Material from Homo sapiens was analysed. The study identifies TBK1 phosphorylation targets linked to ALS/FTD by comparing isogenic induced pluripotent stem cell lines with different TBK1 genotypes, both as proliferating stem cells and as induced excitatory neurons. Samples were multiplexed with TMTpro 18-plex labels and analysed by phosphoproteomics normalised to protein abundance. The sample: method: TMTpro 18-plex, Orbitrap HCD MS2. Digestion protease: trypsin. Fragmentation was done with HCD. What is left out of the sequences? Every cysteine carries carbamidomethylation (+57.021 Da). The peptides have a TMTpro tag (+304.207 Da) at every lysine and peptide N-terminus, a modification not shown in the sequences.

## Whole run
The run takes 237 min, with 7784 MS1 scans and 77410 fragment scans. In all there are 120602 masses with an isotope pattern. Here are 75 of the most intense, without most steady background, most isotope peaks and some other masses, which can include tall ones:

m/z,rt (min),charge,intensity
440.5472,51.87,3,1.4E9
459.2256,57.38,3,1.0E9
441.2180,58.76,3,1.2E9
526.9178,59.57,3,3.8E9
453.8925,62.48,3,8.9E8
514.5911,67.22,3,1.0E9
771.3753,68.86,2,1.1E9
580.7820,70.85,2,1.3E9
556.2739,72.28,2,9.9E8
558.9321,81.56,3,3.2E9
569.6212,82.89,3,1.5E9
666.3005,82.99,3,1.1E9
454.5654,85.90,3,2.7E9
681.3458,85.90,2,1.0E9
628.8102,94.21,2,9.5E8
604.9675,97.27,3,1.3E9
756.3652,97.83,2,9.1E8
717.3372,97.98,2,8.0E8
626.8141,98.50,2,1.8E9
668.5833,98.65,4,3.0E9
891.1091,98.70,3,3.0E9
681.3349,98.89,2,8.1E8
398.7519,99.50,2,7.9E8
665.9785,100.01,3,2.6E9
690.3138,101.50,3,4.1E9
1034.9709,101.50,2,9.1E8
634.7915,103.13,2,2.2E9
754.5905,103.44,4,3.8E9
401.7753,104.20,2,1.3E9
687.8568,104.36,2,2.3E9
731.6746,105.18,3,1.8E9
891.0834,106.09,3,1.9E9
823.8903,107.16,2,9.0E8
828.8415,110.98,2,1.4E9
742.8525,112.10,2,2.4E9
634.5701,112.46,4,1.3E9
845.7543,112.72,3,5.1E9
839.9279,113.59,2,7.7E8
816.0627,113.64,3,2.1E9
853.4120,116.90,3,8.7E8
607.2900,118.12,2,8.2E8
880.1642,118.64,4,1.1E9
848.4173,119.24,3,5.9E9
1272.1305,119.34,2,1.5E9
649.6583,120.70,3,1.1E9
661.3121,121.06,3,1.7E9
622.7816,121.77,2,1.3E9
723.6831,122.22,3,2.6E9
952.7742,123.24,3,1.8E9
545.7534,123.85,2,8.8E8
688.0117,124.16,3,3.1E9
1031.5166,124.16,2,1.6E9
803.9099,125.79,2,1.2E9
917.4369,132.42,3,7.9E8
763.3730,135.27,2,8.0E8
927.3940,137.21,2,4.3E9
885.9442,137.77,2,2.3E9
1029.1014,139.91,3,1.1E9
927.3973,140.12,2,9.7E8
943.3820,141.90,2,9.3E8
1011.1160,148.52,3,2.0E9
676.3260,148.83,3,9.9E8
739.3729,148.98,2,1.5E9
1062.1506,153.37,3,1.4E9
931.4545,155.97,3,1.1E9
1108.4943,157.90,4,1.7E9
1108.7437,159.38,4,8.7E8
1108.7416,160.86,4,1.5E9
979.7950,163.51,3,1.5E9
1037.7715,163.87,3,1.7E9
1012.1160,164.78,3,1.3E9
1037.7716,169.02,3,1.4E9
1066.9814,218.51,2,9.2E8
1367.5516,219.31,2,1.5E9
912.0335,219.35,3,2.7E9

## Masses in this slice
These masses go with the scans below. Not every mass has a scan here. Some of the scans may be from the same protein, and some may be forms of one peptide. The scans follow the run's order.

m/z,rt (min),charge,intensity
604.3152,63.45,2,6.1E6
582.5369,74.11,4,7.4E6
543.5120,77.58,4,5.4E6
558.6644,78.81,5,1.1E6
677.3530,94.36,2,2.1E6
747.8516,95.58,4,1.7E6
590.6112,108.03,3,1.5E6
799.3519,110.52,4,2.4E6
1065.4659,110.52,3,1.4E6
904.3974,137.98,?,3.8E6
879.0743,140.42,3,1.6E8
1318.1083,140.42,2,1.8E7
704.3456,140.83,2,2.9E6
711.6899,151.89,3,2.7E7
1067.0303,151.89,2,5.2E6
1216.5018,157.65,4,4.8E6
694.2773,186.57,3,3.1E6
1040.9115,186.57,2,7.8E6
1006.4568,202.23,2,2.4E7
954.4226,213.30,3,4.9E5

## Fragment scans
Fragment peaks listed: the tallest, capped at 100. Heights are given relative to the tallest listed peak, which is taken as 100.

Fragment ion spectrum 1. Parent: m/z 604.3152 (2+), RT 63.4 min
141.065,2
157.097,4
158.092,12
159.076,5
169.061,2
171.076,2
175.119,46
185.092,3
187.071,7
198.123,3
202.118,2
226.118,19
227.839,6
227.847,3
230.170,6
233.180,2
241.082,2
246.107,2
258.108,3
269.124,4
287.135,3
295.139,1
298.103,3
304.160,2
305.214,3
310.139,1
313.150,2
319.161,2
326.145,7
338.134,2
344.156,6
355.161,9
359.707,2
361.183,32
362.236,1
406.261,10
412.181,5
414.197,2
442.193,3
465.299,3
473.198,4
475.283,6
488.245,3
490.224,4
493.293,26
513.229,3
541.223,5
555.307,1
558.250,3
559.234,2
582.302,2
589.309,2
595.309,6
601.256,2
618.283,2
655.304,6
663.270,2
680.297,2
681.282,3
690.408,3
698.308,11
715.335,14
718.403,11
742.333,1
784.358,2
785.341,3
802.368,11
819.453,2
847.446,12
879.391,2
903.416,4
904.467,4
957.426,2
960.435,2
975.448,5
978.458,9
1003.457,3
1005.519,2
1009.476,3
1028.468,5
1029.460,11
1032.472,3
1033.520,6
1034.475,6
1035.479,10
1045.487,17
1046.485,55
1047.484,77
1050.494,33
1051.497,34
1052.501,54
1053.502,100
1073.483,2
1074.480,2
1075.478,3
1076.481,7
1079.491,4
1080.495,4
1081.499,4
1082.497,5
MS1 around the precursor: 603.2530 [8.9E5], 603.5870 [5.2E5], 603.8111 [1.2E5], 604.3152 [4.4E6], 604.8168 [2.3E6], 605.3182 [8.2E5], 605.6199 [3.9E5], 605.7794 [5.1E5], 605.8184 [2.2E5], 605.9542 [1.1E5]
Annotation: 158.092 [y1-NH3], 175.119 [y1], 287.135 [y2-NH3], 295.139 [int. SPQ-H2O], 304.160 [y2], 305.214 [intact tag], 313.150 [int. SPQ], 344.156 [y3-NH3], 355.161 [int. PQE], 361.183 [y3], 406.261 [b1], 412.181 [int. PQEG], 442.193 [int. SPQE], 465.299 [a2], 473.198 [y4-NH3], 475.283 [b2-H2O], 490.224 [y4], 493.293 [b2], 541.223 [int. PQEGE], 595.309 [prec-H2O^2], 601.256 [y5-NH3], 618.283 [y5], 690.408 [a4], 698.308 [y6-NH3], 715.335 [y6], 718.403 [b4], 784.358 [y7-H2O], 785.341 [y7-NH3], 802.368 [y7], 819.453 [a5], 847.446 [b5], 904.467 [b6]
Matches:
#1 TSPQEGER - confident
Source protein: DNA-dependent protein kinase catalytic subunit (PRKDC, P78527)

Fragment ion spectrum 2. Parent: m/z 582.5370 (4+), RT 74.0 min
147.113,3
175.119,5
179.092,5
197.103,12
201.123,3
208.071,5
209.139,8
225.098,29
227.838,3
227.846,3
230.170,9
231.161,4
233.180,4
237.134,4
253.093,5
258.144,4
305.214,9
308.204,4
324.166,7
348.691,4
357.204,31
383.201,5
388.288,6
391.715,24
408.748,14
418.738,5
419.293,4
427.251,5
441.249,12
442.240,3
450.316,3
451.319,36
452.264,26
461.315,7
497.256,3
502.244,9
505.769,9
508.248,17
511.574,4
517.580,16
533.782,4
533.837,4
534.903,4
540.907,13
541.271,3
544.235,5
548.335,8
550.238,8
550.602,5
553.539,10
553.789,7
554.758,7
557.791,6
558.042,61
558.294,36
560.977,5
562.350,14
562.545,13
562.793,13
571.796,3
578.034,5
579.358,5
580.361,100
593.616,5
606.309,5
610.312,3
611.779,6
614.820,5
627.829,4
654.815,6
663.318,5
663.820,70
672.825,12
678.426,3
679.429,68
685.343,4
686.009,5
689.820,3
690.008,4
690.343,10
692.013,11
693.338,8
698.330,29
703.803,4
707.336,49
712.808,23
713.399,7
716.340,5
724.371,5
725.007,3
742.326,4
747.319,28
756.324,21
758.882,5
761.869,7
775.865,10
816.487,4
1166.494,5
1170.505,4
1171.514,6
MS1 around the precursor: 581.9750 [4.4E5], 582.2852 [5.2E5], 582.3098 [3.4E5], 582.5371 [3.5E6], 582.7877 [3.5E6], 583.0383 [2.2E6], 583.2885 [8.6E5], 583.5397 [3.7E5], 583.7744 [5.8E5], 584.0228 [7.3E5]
Annotation: 197.103 [int. SH-CO], 209.139 [int. HV-CO], 225.098 [int. SH], 231.161 [b1^2], 237.134 [int. HV], 253.093 [int. HD], 305.214 [intact tag], 324.166 [int. SHV], 348.691 [b3-NH3^2], 357.204 [b3^2], 391.715 [b4-H3PO4^2], 408.748 [y4^2], 441.249 [b5-H3PO4^2], 451.319 [y1], 452.264 [y5^2], 461.315 [b1], 505.769 [b6-H3PO4^2], 550.238 [b11^3], 554.758 [b6^2], 558.042 [prec-H3PO4^4], 558.294 [prec-H3PO4^4 13C], 562.350 [y2-H2O], 562.793 [b7-H3PO4^2], 578.034 [prec-H2O^4], 580.361 [y2], 606.309 [b8-H3PO4^2], 610.312 [y8^2], 611.779 [b7^2], 663.820 [b9-H3PO4^2], 679.429 [y3], 703.803 [b9-H2O^2], 707.336 [b10-H3PO4^2], 712.808 [b9^2], 713.399 [b3], 724.371 [y10^2], 747.319 [b10-H2O^2], 756.324 [b10^2], 758.882 [y11-H3PO4^2], 775.865 [b11-H3PO4^2], 816.487 [y4]
Matches:
#1 RHDS(ph)VENSDSHVEK - confident
Source protein: Ubiquitin carboxyl-terminal hydrolase 42 (USP42, Q9H9J4)

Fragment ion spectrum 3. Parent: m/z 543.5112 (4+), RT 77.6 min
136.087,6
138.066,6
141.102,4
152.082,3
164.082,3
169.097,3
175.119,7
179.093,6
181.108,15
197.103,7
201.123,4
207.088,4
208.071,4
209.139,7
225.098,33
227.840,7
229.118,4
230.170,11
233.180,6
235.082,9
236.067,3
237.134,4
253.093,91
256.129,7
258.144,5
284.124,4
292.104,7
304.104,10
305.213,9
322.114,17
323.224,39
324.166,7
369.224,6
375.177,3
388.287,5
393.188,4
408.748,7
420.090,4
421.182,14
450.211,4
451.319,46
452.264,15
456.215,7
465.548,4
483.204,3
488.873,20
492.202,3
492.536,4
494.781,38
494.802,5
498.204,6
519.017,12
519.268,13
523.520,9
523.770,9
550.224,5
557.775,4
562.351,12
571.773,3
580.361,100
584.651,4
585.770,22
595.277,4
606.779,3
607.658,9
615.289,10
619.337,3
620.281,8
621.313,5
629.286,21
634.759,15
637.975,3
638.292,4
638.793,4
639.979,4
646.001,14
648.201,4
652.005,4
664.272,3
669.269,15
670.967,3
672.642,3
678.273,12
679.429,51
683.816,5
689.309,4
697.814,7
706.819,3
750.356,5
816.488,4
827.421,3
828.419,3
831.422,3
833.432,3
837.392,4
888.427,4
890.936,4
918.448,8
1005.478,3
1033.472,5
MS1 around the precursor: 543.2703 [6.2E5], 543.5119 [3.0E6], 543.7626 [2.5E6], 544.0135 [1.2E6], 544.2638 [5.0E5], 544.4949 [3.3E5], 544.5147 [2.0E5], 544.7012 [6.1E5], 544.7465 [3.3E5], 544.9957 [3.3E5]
Compared with scan 2, this peptide measures about 156.10 Da lighter. Shared peaks include that scan's y1, y2, y3, y4, y4^2 and y5^2. Moved by the same mass, divided by the ion's charge: scan 2's b9^2 to 634.759 (b8^2 here), b10^2 to 678.273 (b9^2 here), b11^3 to 498.204 (b10^3 here).
Annotation: 305.213 [intact tag], 324.166 [int. SHV], 408.748 [y4^2], 451.319 [y1], 452.264 [y5^2], 498.204 [b10^3], 519.017 [prec-H3PO4^4], 519.268 [prec-H3PO4^4 13C], 562.351 [y2-H2O], 580.361 [y2], 585.770 [b8-H3PO4^2], 629.286 [b9-H3PO4^2], 634.759 [b8^2], 669.269 [b9-H2O^2], 678.273 [b9^2], 679.429 [y3], 697.814 [b10-H3PO4^2], 816.488 [y4]
Matches:
#1 HDS(ph)VENSDSHVEK - likely
#2 HDSVENS(ph)DSHVEK - unlikely
These differ only in where the modification sits.
Source protein: Ubiquitin carboxyl-terminal hydrolase 42 (USP42, Q9H9J4)

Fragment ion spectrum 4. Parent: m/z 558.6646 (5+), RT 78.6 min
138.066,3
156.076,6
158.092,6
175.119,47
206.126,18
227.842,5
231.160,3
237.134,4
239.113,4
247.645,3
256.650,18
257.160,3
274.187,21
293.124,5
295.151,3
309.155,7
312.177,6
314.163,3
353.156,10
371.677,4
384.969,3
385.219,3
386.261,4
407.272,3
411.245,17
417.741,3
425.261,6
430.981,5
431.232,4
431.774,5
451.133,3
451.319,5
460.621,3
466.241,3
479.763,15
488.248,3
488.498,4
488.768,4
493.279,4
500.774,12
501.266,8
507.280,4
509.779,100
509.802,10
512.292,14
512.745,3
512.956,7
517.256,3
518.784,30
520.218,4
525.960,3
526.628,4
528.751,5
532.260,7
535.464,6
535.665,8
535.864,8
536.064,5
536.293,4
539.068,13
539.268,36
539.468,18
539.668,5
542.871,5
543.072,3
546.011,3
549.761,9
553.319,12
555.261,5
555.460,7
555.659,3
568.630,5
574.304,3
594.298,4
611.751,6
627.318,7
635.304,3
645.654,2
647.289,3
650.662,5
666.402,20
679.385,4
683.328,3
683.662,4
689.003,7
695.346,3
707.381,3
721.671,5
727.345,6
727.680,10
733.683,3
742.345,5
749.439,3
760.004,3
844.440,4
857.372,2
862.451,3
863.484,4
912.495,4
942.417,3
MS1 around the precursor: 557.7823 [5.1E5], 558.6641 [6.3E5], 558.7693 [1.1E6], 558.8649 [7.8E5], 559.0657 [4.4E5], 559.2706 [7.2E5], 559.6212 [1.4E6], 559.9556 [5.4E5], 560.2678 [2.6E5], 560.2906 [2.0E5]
Annotation: 158.092 [y1-NH3], 175.119 [y1], 206.126 [y3^2], 231.160 [b1^2], 247.645 [y4-H2O^2], 256.650 [y4^2], 257.160 [y2-NH3], 274.187 [y2], 314.163 [y5^2], 371.677 [y6^2], 407.272 [b4^2], 411.245 [y3], 512.292 [y4], 512.956 [b10^3], 539.068 [prec-H3PO4^5], 539.268 [prec-H3PO4^5 13C], 539.468 [prec-H3PO4^5 13C2], 539.668 [prec-H3PO4^5 13C3], 555.261 [prec-NH3^5], 555.460 [prec-NH3^5 13C], 555.659 [prec-NH3^5 13C2], 627.318 [y5], 742.345 [y6], 760.004 [b16^3], 857.372 [y7]
Matches:
#1 RVPRPPEREDS(ph)DNDDDTHVR - confident
Source protein: Insulin receptor substrate 4 (IRS4, O14654)

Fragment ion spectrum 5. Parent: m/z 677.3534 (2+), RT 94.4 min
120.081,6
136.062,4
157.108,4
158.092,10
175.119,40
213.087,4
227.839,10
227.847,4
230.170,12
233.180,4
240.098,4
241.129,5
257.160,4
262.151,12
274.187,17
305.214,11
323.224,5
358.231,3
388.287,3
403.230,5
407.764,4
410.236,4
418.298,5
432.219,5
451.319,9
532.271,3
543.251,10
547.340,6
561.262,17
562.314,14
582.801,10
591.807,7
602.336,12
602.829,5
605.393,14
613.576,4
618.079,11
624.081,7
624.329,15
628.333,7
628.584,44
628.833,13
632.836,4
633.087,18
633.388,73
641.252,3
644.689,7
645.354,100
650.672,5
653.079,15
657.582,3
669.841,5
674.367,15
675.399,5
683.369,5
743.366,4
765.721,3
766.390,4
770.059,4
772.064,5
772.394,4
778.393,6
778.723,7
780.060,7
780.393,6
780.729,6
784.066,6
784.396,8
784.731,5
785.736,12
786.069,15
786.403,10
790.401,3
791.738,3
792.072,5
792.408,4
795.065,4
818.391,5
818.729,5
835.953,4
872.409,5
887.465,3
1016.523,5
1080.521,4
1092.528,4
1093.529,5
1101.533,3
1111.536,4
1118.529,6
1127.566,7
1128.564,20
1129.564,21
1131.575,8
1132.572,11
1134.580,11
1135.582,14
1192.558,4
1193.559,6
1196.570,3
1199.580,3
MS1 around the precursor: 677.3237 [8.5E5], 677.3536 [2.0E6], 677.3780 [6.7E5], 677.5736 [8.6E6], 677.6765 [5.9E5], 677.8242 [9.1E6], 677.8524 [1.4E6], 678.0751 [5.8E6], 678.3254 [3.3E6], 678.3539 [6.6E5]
Annotation: 157.108 [y1-H2O], 158.092 [y1-NH3], 175.119 [y1], 257.160 [y2-NH3], 274.187 [y2], 305.214 [intact tag], 403.230 [y3], 418.298 [b1], 532.271 [y4], 547.340 [b2], 645.354 [prec-CH4SO^2], 675.399 [b3], 743.366 [y6-CH4SO], 872.409 [y7-CH4SO], 1016.523 [b6-CH4SO], 1080.521 [b6]
Matches:
#1 IEQM(ox)EEVR - probable
Source protein: Nischarin (NISCH, Q9Y2I1)

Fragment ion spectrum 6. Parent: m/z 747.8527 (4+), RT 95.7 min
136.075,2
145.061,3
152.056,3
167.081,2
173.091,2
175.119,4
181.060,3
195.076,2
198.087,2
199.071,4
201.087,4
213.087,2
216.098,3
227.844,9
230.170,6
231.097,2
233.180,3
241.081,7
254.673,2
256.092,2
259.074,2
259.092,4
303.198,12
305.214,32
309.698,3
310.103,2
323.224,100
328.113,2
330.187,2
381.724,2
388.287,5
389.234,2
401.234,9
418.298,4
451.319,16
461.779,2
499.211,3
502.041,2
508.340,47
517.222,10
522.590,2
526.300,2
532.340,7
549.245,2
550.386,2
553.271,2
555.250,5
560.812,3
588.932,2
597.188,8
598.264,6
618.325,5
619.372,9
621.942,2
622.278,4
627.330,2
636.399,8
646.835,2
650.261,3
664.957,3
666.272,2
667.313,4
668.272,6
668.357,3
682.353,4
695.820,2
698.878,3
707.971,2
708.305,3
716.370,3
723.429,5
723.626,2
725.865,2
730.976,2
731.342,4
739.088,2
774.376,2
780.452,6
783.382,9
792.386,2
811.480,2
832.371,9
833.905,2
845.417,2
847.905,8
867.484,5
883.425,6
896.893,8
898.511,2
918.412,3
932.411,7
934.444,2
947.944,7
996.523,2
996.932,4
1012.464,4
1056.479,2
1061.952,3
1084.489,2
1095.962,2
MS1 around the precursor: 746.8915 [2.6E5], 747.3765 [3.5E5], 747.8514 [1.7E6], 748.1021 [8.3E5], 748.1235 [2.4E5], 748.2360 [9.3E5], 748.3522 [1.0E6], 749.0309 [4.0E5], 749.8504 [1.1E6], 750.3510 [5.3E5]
Annotation: 145.061 [int. SG], 173.091 [int. EA-CO], 198.087 [int. SQ-H2O], 201.087 [int. EA], 216.098 [int. SQ], 231.097 [int. EE-CO], 241.081 [int. EE-H2O], 254.673 [y2^2], 259.092 [int. EE], 305.214 [intact tag], 381.724 [y5-H2O^2], 418.298 [b1], 451.319 [y1], 461.779 [b5^2], 508.340 [y2], 526.300 [b6^2], 532.340 [b2], 555.250 [b12^3], 560.812 [b7-H3PO4^2], 598.264 [b13^3], 618.325 [b8-H3PO4^2], 619.372 [y3-NH3], 621.942 [b14^3], 622.278 [b14^3 13C], 636.399 [y3], 646.835 [b9-H3PO4^2], 664.957 [b15^3], 667.313 [b8^2], 682.353 [b10-H3PO4^2], 695.820 [b9^2], 707.971 [b16^3], 708.305 [b16^3 13C], 723.429 [y4], 725.865 [b11-H3PO4^2], 731.342 [b10^2], 780.452 [y5], 783.382 [b12-H3PO4^2], 832.371 [b12^2], 847.905 [b13-H3PO4^2], 867.484 [y6], 883.425 [b14-H3PO4^2], 896.893 [b13^2], 932.411 [b14^2], 947.944 [b15-H3PO4^2], 996.523 [y7], 996.932 [b15^2], 1012.464 [b16-H3PO4^2], 1084.489 [b18-H3PO4^2], 1095.962 [b17-H2O^2]
Matches:
#1 LNPHRES(ph)DGASDEAEESGSQGK - confident
Source protein: Protein phosphatase 1B (PPM1B, O75688)

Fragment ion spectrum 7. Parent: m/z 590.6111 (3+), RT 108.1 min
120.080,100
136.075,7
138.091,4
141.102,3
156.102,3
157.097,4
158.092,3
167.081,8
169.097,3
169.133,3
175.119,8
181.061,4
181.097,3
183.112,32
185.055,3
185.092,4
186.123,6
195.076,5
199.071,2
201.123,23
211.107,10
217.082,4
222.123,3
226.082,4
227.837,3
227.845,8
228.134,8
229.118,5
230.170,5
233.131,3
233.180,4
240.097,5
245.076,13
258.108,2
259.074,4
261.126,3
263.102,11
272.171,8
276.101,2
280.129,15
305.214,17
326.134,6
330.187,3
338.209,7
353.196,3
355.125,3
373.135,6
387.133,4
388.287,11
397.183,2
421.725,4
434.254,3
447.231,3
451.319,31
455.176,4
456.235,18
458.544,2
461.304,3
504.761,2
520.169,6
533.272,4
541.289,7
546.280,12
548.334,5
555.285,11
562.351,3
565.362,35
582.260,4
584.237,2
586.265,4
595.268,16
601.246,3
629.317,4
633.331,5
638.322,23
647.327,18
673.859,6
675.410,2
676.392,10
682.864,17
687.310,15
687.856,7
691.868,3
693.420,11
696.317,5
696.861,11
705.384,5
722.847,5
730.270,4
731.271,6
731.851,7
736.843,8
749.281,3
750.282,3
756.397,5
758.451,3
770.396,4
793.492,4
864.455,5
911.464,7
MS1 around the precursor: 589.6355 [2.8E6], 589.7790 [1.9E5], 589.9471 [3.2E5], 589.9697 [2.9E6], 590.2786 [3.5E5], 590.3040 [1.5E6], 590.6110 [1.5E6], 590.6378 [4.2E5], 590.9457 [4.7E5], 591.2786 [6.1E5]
Annotation: no assignments
Matches: unknown

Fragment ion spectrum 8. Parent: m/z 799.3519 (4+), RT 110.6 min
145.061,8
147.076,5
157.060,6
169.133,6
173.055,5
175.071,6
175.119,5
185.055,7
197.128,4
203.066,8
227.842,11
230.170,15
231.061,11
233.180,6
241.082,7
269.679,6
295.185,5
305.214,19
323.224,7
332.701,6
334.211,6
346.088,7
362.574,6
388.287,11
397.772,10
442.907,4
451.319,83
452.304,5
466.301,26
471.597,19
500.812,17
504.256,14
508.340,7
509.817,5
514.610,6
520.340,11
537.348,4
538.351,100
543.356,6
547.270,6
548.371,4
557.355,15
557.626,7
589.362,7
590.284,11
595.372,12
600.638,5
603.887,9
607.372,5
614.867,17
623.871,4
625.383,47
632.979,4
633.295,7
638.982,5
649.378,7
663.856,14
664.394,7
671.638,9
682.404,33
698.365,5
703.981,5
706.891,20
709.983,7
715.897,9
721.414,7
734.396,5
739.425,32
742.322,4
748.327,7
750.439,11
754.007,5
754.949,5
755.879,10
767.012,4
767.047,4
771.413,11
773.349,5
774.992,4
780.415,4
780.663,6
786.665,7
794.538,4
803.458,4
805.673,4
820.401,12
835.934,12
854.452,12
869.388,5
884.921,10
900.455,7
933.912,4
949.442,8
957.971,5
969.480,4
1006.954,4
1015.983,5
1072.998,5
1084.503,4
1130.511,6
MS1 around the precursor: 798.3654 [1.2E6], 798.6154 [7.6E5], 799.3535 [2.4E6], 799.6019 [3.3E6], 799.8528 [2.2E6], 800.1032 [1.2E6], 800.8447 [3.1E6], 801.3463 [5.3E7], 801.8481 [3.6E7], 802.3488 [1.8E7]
Annotation: 145.061 [int. GS], 147.076 [int. SS-CO], 157.060 [int. SS-H2O], 173.055 [int. DG], 175.071 [int. SS], 203.066 [int. DD-CO], 231.061 [int. DD], 269.679 [y2^2], 305.214 [intact tag], 332.701 [y4-H2O^2], 346.088 [int. DDD], 397.772 [b2^2], 442.907 [b6^3], 451.319 [y1], 466.301 [b3^2], 500.812 [b4-H3PO4^2], 520.340 [y2-H2O], 538.351 [y2], 557.355 [b5-H3PO4^2], 607.372 [y3-H2O], 614.867 [b6-H3PO4^2], 625.383 [y3], 663.856 [b6^2], 664.394 [y4-H2O], 682.404 [y4], 698.365 [b7-H3PO4^2], 721.414 [y5-H2O], 739.425 [y5], 755.879 [b8-H3PO4^2], 794.538 [b2], 820.401 [b9-H3PO4^2], 854.452 [y6], 869.388 [b9^2], 884.921 [b10-H3PO4^2], 933.912 [b10^2], 949.442 [b11-H3PO4^2], 969.480 [y7], 1006.954 [b12-H3PO4^2], 1084.503 [y8]
Matches:
#1 GKHS(ph)LDS(ph)DEEEDDDDGGSSK - confident
Source protein: CD2 antigen cytoplasmic tail-binding protein 2 (CD2BP2, O95400)

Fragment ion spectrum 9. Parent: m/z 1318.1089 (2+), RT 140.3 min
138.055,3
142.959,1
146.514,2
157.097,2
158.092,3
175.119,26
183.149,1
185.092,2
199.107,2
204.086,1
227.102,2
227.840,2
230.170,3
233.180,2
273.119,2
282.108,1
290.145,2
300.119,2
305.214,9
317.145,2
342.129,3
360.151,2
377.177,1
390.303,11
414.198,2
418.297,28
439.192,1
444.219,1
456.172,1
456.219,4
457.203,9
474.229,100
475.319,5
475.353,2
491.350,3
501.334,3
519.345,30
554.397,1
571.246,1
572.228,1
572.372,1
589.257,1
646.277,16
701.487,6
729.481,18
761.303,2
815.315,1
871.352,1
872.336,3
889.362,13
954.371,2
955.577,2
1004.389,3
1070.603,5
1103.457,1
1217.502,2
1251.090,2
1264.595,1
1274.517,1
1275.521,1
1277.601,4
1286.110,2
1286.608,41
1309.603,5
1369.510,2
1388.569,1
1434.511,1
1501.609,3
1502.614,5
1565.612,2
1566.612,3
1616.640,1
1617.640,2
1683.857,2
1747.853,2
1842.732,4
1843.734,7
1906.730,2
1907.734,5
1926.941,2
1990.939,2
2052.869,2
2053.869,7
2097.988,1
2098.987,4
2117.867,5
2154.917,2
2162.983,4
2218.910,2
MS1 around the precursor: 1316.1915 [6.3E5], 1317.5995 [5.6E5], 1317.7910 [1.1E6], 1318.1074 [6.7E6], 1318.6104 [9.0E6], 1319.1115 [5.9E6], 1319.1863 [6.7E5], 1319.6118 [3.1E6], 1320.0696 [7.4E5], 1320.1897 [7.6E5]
Annotation: 157.097 [int. PS-CO], 158.092 [y1-NH3], 175.119 [y1], 185.092 [int. PS], 199.107 [int. TP], 227.102 [int. PE], 273.119 [y2-NH3], 282.108 [int. DPS-H2O], 290.145 [y2], 300.119 [int. DPS], 305.214 [intact tag], 342.129 [int. PED], 360.151 [y3-NH3], 377.177 [y3], 390.303 [a1], 418.297 [b1], 456.172 [int. PEDN], 456.219 [y4-H2O], 457.203 [y4-NH3], 474.229 [y4], 491.350 [a2], 501.334 [b2-H2O], 519.345 [b2], 571.246 [y5-H2O], 572.228 [y5-NH3], 589.257 [y5], 646.277 [y6], 701.487 [a4], 729.481 [b4], 761.303 [y7], 871.352 [y8-H2O], 872.336 [y8-NH3], 889.362 [y8], 955.577 [b6], 1004.389 [y9], 1070.603 [b7], 1103.457 [y10], 1217.502 [y11], 1286.110 [prec-CH4SO^2], 1309.603 [prec-NH3^2], 1501.609 [y14-CH4SO], 1502.614 [y14-CH4SO 13C], 1565.612 [y14], 1566.612 [y14 13C], 1616.640 [y15-CH4SO], 1617.640 [y15-CH4SO 13C], 1842.732 [y17-CH4SO], 1843.734 [y17-CH4SO 13C], 1906.730 [y17], 2052.869 [y19-CH4SO], 2097.988 [b17-CH4SO]
Matches:
#1 LTPLPEDNSM(ox)NVDQDGDPSDR - confident
Source protein: DNA-dependent protein kinase catalytic subunit (PRKDC, P78527)

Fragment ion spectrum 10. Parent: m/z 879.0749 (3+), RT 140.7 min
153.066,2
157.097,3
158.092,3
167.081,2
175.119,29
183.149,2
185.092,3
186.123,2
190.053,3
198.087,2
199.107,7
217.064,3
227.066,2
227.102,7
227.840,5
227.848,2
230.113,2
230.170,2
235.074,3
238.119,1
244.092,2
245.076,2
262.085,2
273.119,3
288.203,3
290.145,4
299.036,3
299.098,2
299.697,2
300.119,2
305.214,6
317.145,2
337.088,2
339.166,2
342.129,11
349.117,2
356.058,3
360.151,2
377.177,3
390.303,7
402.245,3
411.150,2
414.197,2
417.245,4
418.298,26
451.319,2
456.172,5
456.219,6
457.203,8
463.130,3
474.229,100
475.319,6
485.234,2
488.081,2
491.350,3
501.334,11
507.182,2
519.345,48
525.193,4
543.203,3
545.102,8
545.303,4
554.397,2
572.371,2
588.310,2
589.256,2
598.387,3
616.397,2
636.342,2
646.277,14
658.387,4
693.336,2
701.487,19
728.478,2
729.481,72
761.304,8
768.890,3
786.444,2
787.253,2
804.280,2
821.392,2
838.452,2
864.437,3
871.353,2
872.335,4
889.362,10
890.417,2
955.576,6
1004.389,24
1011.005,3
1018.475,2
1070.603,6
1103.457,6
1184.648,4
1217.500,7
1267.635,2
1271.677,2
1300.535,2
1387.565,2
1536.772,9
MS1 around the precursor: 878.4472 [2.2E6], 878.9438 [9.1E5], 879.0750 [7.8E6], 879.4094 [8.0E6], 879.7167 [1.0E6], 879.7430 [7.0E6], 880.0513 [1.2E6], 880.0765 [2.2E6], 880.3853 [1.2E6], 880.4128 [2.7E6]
The same neutral mass as scan 9, in a different charge state and at about the same time. Shared peaks include that scan's y4, y5, y6, y7, y8, y9, y10 and y11.
Annotation: 157.097 [int. PS-CO], 158.092 [y1-NH3], 167.081 [int. PS-H2O], 175.119 [y1], 185.092 [int. PS], 199.107 [int. TP], 217.064 [int. SM(ox)-H2O], 227.066 [int. ED-H2O], 227.102 [int. PE], 235.074 [int. SM(ox)], 244.092 [int. DQ], 245.076 [int. ED], 262.085 [int. M(ox)N], 273.119 [y2-NH3], 290.145 [y2], 300.119 [int. DPS], 305.214 [intact tag], 342.129 [int. PED], 349.117 [int. NSM(ox)], 360.151 [y3-NH3], 377.177 [y3], 390.303 [a1], 418.298 [b1], 456.172 [int. PEDN], 456.219 [y4-H2O], 457.203 [y4-NH3], 474.229 [y4], 491.350 [a2], 501.334 [b2-H2O], 519.345 [b2], 543.203 [int. PEDNS], 589.256 [y5], 598.387 [b3-H2O], 616.397 [b3], 646.277 [y6], 701.487 [a4], 729.481 [b4], 761.304 [y7], 871.353 [y8-H2O], 872.335 [y8-NH3], 889.362 [y8], 955.576 [b6], 1004.389 [y9], 1070.603 [b7], 1103.457 [y10], 1184.648 [b8], 1217.500 [y11], 1271.677 [b9], 1300.535 [y12-CH4SO], 1387.565 [y13-CH4SO]
Matches:
#1 LTPLPEDNSM(ox)NVDQDGDPSDR - confident
Source protein: DNA-dependent protein kinase catalytic subunit (PRKDC, P78527)

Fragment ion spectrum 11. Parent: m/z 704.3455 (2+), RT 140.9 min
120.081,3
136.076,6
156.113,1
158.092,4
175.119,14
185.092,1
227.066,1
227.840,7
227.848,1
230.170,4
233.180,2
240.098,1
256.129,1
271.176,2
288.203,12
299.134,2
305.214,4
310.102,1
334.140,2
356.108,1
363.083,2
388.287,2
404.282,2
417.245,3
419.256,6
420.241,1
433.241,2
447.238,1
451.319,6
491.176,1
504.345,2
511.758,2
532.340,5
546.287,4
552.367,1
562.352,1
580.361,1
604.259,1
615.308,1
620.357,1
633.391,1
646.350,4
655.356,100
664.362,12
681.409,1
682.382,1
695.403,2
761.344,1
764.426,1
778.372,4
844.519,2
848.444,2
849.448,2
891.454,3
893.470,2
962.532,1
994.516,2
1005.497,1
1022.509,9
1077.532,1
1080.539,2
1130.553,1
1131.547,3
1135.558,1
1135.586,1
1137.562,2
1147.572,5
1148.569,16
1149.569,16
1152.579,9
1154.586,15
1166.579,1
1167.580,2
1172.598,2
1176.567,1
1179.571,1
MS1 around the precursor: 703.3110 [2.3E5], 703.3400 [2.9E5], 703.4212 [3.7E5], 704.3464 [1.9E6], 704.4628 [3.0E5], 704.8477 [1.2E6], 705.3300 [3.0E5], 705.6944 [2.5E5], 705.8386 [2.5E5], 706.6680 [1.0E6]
Annotation: 136.076 [Y immonium], 158.092 [y1-NH3], 175.119 [y1], 271.176 [y2-NH3], 288.203 [y2], 305.214 [intact tag], 417.245 [y3], 419.256 [b1], 504.345 [a2], 532.340 [b2], 546.287 [y4], 615.308 [y5-H3PO4], 655.356 [prec-H3PO4^2], 695.403 [b3], 764.426 [b4-H3PO4], 778.372 [y6-H3PO4], 891.454 [y7-H3PO4], 893.470 [b5-H3PO4], 1022.509 [b6-H3PO4], 1135.586 [b7-H3PO4]
Matches:
#1 NIYS(ph)EELR - confident
Source protein: Prelamin-A/C (LMNA, P02545)

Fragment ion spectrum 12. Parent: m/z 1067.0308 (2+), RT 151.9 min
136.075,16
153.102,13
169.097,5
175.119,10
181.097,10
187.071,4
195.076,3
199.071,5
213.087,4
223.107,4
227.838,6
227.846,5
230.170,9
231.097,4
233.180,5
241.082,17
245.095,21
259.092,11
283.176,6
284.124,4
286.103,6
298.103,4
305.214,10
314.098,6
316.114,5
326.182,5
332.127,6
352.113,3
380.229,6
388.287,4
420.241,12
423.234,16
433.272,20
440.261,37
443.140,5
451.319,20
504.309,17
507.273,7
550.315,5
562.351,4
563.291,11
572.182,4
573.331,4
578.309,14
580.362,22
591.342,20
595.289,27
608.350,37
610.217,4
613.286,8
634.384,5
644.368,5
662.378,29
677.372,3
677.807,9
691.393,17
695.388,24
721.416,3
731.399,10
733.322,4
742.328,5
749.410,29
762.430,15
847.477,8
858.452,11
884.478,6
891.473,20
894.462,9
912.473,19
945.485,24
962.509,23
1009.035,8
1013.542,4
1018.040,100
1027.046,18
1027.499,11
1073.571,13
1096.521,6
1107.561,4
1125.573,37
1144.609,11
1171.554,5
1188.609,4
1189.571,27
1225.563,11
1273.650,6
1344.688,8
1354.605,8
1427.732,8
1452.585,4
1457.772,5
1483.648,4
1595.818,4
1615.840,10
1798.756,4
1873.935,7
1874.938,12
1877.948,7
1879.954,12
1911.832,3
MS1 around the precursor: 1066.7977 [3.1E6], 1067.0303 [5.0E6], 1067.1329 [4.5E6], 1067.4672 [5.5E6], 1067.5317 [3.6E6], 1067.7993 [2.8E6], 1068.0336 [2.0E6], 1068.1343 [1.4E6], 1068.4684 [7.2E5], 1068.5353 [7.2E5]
Annotation: 175.119 [y1], 284.124 [int. PEG], 305.214 [intact tag], 326.182 [y3-NH3], 420.241 [b1], 423.234 [y4-NH3], 440.261 [y4], 507.273 [b2], 550.315 [a3], 578.309 [b3], 608.350 [y6], 613.286 [y12-NH3^2], 677.372 [y7-H3PO4], 677.807 [y13-NH3^2], 691.393 [b4], 762.430 [b5], 847.477 [y9-H3PO4], 891.473 [b6], 962.509 [b7], 1018.040 [prec-H3PO4^2], 1073.571 [y11-H3PO4], 1144.609 [y12-H3PO4], 1171.554 [y11], 1188.609 [b9], 1225.563 [y12-NH3], 1273.650 [y13-H3PO4], 1344.688 [y14-H3PO4], 1354.605 [y13-NH3], 1427.732 [b12-H3PO4], 1457.772 [y15-H3PO4], 1595.818 [b14-H3PO4], 1615.840 [y17-H3PO4]
Matches:
#1 DSALAEAPEGLS(ph)PAPPAR - confident
Source protein: Ubiquitin carboxyl-terminal hydrolase 42 (USP42, Q9H9J4)

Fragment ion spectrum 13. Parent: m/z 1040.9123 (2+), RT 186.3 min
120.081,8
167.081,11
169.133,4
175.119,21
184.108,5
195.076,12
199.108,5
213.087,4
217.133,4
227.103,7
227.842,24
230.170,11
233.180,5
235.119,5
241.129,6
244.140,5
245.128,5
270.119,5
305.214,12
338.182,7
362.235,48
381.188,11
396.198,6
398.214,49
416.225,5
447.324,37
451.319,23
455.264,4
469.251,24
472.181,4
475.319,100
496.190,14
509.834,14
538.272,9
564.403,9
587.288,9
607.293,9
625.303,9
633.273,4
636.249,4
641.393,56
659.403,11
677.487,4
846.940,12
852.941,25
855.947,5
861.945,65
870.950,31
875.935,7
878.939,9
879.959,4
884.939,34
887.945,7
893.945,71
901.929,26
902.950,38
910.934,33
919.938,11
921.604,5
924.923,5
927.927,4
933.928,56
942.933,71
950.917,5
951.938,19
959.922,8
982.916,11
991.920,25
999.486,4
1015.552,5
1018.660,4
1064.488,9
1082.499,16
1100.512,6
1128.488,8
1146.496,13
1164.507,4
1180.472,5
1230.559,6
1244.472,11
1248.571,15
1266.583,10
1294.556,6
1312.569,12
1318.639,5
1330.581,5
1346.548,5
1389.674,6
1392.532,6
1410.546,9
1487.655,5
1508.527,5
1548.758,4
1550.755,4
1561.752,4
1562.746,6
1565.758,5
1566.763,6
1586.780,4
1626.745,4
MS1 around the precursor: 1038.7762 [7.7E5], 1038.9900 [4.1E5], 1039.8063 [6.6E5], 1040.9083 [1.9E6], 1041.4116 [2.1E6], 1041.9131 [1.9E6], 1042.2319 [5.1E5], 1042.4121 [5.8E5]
Annotation: 175.119 [y1], 244.140 [y2-H3PO4], 305.214 [intact tag], 362.235 [b1], 398.214 [y4-H3PO4], 447.324 [a2], 469.251 [y5-H3PO4], 475.319 [b2], 496.190 [y4], 636.249 [y6-H3PO4], 641.393 [b4-H3PO4], 991.920 [prec-H3PO4^2], 999.486 [b6], 1015.552 [b7-H3PO4], 1244.472 [y11-H3PO4], 1487.655 [b11-H3PO4], 1508.527 [y13-H3PO4]
Matches:
#1 GLPS(ph)PYNM(ox)SS(ph)APGS(ph)R - probable
#2 GLPS(ph)PYNM(ox)S(ph)SAPGS(ph)R - unlikely
These differ only in where the modification sits.
Source protein: Desmoplakin (DSP, P15924)

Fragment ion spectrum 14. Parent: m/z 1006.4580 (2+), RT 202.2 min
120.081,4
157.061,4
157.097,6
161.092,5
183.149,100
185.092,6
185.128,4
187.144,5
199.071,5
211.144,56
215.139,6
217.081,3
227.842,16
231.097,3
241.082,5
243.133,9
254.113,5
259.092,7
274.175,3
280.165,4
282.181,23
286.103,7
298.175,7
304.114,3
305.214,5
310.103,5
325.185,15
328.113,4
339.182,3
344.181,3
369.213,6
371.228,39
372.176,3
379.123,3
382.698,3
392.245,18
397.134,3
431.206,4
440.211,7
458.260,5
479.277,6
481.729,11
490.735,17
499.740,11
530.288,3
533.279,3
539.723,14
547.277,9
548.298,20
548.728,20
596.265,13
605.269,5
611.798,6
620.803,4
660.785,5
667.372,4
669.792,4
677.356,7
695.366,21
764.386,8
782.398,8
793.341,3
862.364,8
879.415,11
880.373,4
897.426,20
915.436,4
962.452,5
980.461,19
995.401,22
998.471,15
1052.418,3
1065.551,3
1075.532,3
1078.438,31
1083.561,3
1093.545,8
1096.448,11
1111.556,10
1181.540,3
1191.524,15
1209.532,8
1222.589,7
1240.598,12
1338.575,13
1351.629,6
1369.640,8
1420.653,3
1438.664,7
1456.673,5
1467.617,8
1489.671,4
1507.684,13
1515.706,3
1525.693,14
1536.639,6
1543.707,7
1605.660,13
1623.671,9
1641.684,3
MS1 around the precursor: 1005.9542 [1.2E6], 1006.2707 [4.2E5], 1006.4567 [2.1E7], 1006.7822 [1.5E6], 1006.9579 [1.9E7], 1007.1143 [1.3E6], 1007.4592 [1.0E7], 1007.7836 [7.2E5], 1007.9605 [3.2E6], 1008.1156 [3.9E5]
Annotation: 120.081 [F immonium], 161.092 [y2], 274.175 [y3], 280.165 [int. SPI-H2O], 282.181 [int. PIA], 286.103 [int. SDT-H2O], 298.175 [int. SPI], 304.114 [int. SDT], 305.214 [intact tag], 344.181 [int. TLE], 369.213 [int. SPIA], 371.228 [y4], 372.176 [int. LEE], 392.245 [b1], 458.260 [y5], 479.277 [b2], 548.298 [b3-H3PO4], 695.366 [b4-H3PO4], 782.398 [b5-H3PO4], 793.341 [b4], 862.364 [b5-H2O], 880.373 [b5], 897.426 [b6-H3PO4], 995.401 [b6], 998.471 [b7-H3PO4], 1078.438 [b7-H2O], 1096.448 [b7], 1111.556 [b8-H3PO4], 1181.540 [a8], 1191.524 [b8-H2O], 1209.532 [b8], 1240.598 [b9-H3PO4], 1338.575 [b9], 1369.640 [b10-H3PO4], 1456.673 [b11-H3PO4], 1467.617 [b10], 1536.639 [b11-H2O], 1543.707 [b12-H3PO4], 1623.671 [b12-H2O], 1641.684 [b12]
Matches:
#1 SSS(ph)FSDTLEESSPIAA - probable
Source protein: Desmoplakin (DSP, P15924)

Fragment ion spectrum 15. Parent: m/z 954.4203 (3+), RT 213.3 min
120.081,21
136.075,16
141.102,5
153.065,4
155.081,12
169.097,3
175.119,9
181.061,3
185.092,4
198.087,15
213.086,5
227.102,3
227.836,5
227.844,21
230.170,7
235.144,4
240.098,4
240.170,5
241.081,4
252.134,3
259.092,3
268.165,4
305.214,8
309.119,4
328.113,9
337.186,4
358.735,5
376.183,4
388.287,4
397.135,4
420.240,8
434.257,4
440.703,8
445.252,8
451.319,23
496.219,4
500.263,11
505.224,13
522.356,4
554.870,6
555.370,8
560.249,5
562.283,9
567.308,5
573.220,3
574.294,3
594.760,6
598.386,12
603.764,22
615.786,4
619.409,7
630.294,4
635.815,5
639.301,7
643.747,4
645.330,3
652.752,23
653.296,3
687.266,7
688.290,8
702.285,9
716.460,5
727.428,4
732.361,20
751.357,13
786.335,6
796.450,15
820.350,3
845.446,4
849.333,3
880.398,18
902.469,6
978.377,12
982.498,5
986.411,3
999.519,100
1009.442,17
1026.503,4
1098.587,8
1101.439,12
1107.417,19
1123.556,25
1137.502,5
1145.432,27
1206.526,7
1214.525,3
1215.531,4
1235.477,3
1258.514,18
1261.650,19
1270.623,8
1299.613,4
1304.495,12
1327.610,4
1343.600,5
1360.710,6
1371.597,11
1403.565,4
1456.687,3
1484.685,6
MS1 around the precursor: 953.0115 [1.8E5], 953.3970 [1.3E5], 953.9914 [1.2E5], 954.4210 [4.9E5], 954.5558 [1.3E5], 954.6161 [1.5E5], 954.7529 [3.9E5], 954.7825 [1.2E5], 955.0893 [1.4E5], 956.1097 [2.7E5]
Annotation: 120.081 [F immonium], 136.075 [Y immonium], 175.119 [y1], 268.165 [int. PGI], 305.214 [intact tag], 420.240 [b1], 445.252 [y4], 500.263 [y10^2], 567.308 [b2], 574.294 [y5], 645.330 [y6], 732.361 [y7], 751.357 [b4-H3PO4], 845.446 [y8], 849.333 [b4], 880.398 [b5-H3PO4], 902.469 [y9], 978.377 [b5], 982.498 [y10-NH3], 999.519 [y10], 1009.442 [b6-H3PO4], 1098.587 [y11], 1107.417 [b6], 1137.502 [b7-H3PO4], 1235.477 [b7], 1261.650 [y12], 1304.495 [b8-H3PO4], 1360.710 [y13], 1403.565 [b9-H3PO4]
Matches:
#1 DFS(ph)DEEQS(ph)VVYVPGISAEGNVR - confident
Source protein: Protein hinderin (KIAA1328, Q86T90)

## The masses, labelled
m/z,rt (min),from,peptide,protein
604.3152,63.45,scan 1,TSPQEGER,PRKDC
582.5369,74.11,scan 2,RHDS(ph)VENSDSHVEK,USP42
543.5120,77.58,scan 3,HDS(ph)VENSDSHVEK (site uncertain),USP42
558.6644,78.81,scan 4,RVPRPPEREDS(ph)DNDDDTHVR,IRS4
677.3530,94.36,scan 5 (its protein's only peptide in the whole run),IEQM(ox)EEVR,NISCH (rests on one peptide)
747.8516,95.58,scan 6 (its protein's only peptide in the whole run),LNPHRES(ph)DGASDEAEESGSQGK,PPM1B (rests on one peptide)
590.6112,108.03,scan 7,unknown,-
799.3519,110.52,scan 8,GKHS(ph)LDS(ph)DEEEDDDDGGSSK,CD2BP2
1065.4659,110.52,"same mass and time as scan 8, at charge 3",GKHS(ph)LDS(ph)DEEEDDDDGGSSK,CD2BP2
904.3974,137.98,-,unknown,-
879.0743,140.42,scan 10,LTPLPEDNSM(ox)NVDQDGDPSDR,PRKDC
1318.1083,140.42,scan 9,LTPLPEDNSM(ox)NVDQDGDPSDR,PRKDC
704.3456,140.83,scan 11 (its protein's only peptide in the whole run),NIYS(ph)EELR,LMNA (rests on one peptide)
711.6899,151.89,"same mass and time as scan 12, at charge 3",DSALAEAPEGLS(ph)PAPPAR,USP42
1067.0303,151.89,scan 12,DSALAEAPEGLS(ph)PAPPAR,USP42
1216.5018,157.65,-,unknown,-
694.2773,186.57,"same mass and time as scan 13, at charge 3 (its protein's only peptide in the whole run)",GLPS(ph)PYNM(ox)SS(ph)APGS(ph)R (site uncertain),DSP (rests on one peptide)
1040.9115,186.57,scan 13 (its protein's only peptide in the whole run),GLPS(ph)PYNM(ox)SS(ph)APGS(ph)R (site uncertain),DSP (rests on one peptide)
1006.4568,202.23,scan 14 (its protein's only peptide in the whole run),SSS(ph)FSDTLEESSPIAA,DSP (rests on one peptide)
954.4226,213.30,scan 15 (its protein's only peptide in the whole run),DFS(ph)DEEQS(ph)VVYVPGISAEGNVR,KIAA1328 (rests on one peptide)

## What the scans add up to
- Scans 1, 9 and 10: 2 peptides of DNA-dependent protein kinase catalytic subunit (PRKDC, P78527). These scans cover residues 1322-1329 and 3197-3217 of its 4128 residues.
- Scans 2, 3 and 12: 3 peptides of Ubiquitin carboxyl-terminal hydrolase 42 (USP42, Q9H9J4). These scans cover residues 845-862 and 1163-1176 of its 1324 residues.
- Scans 13 and 14: 2 peptides of Desmoplakin (DSP, P15924). These scans cover residues 2606-2621 and 2812-2826 of its 2871 residues.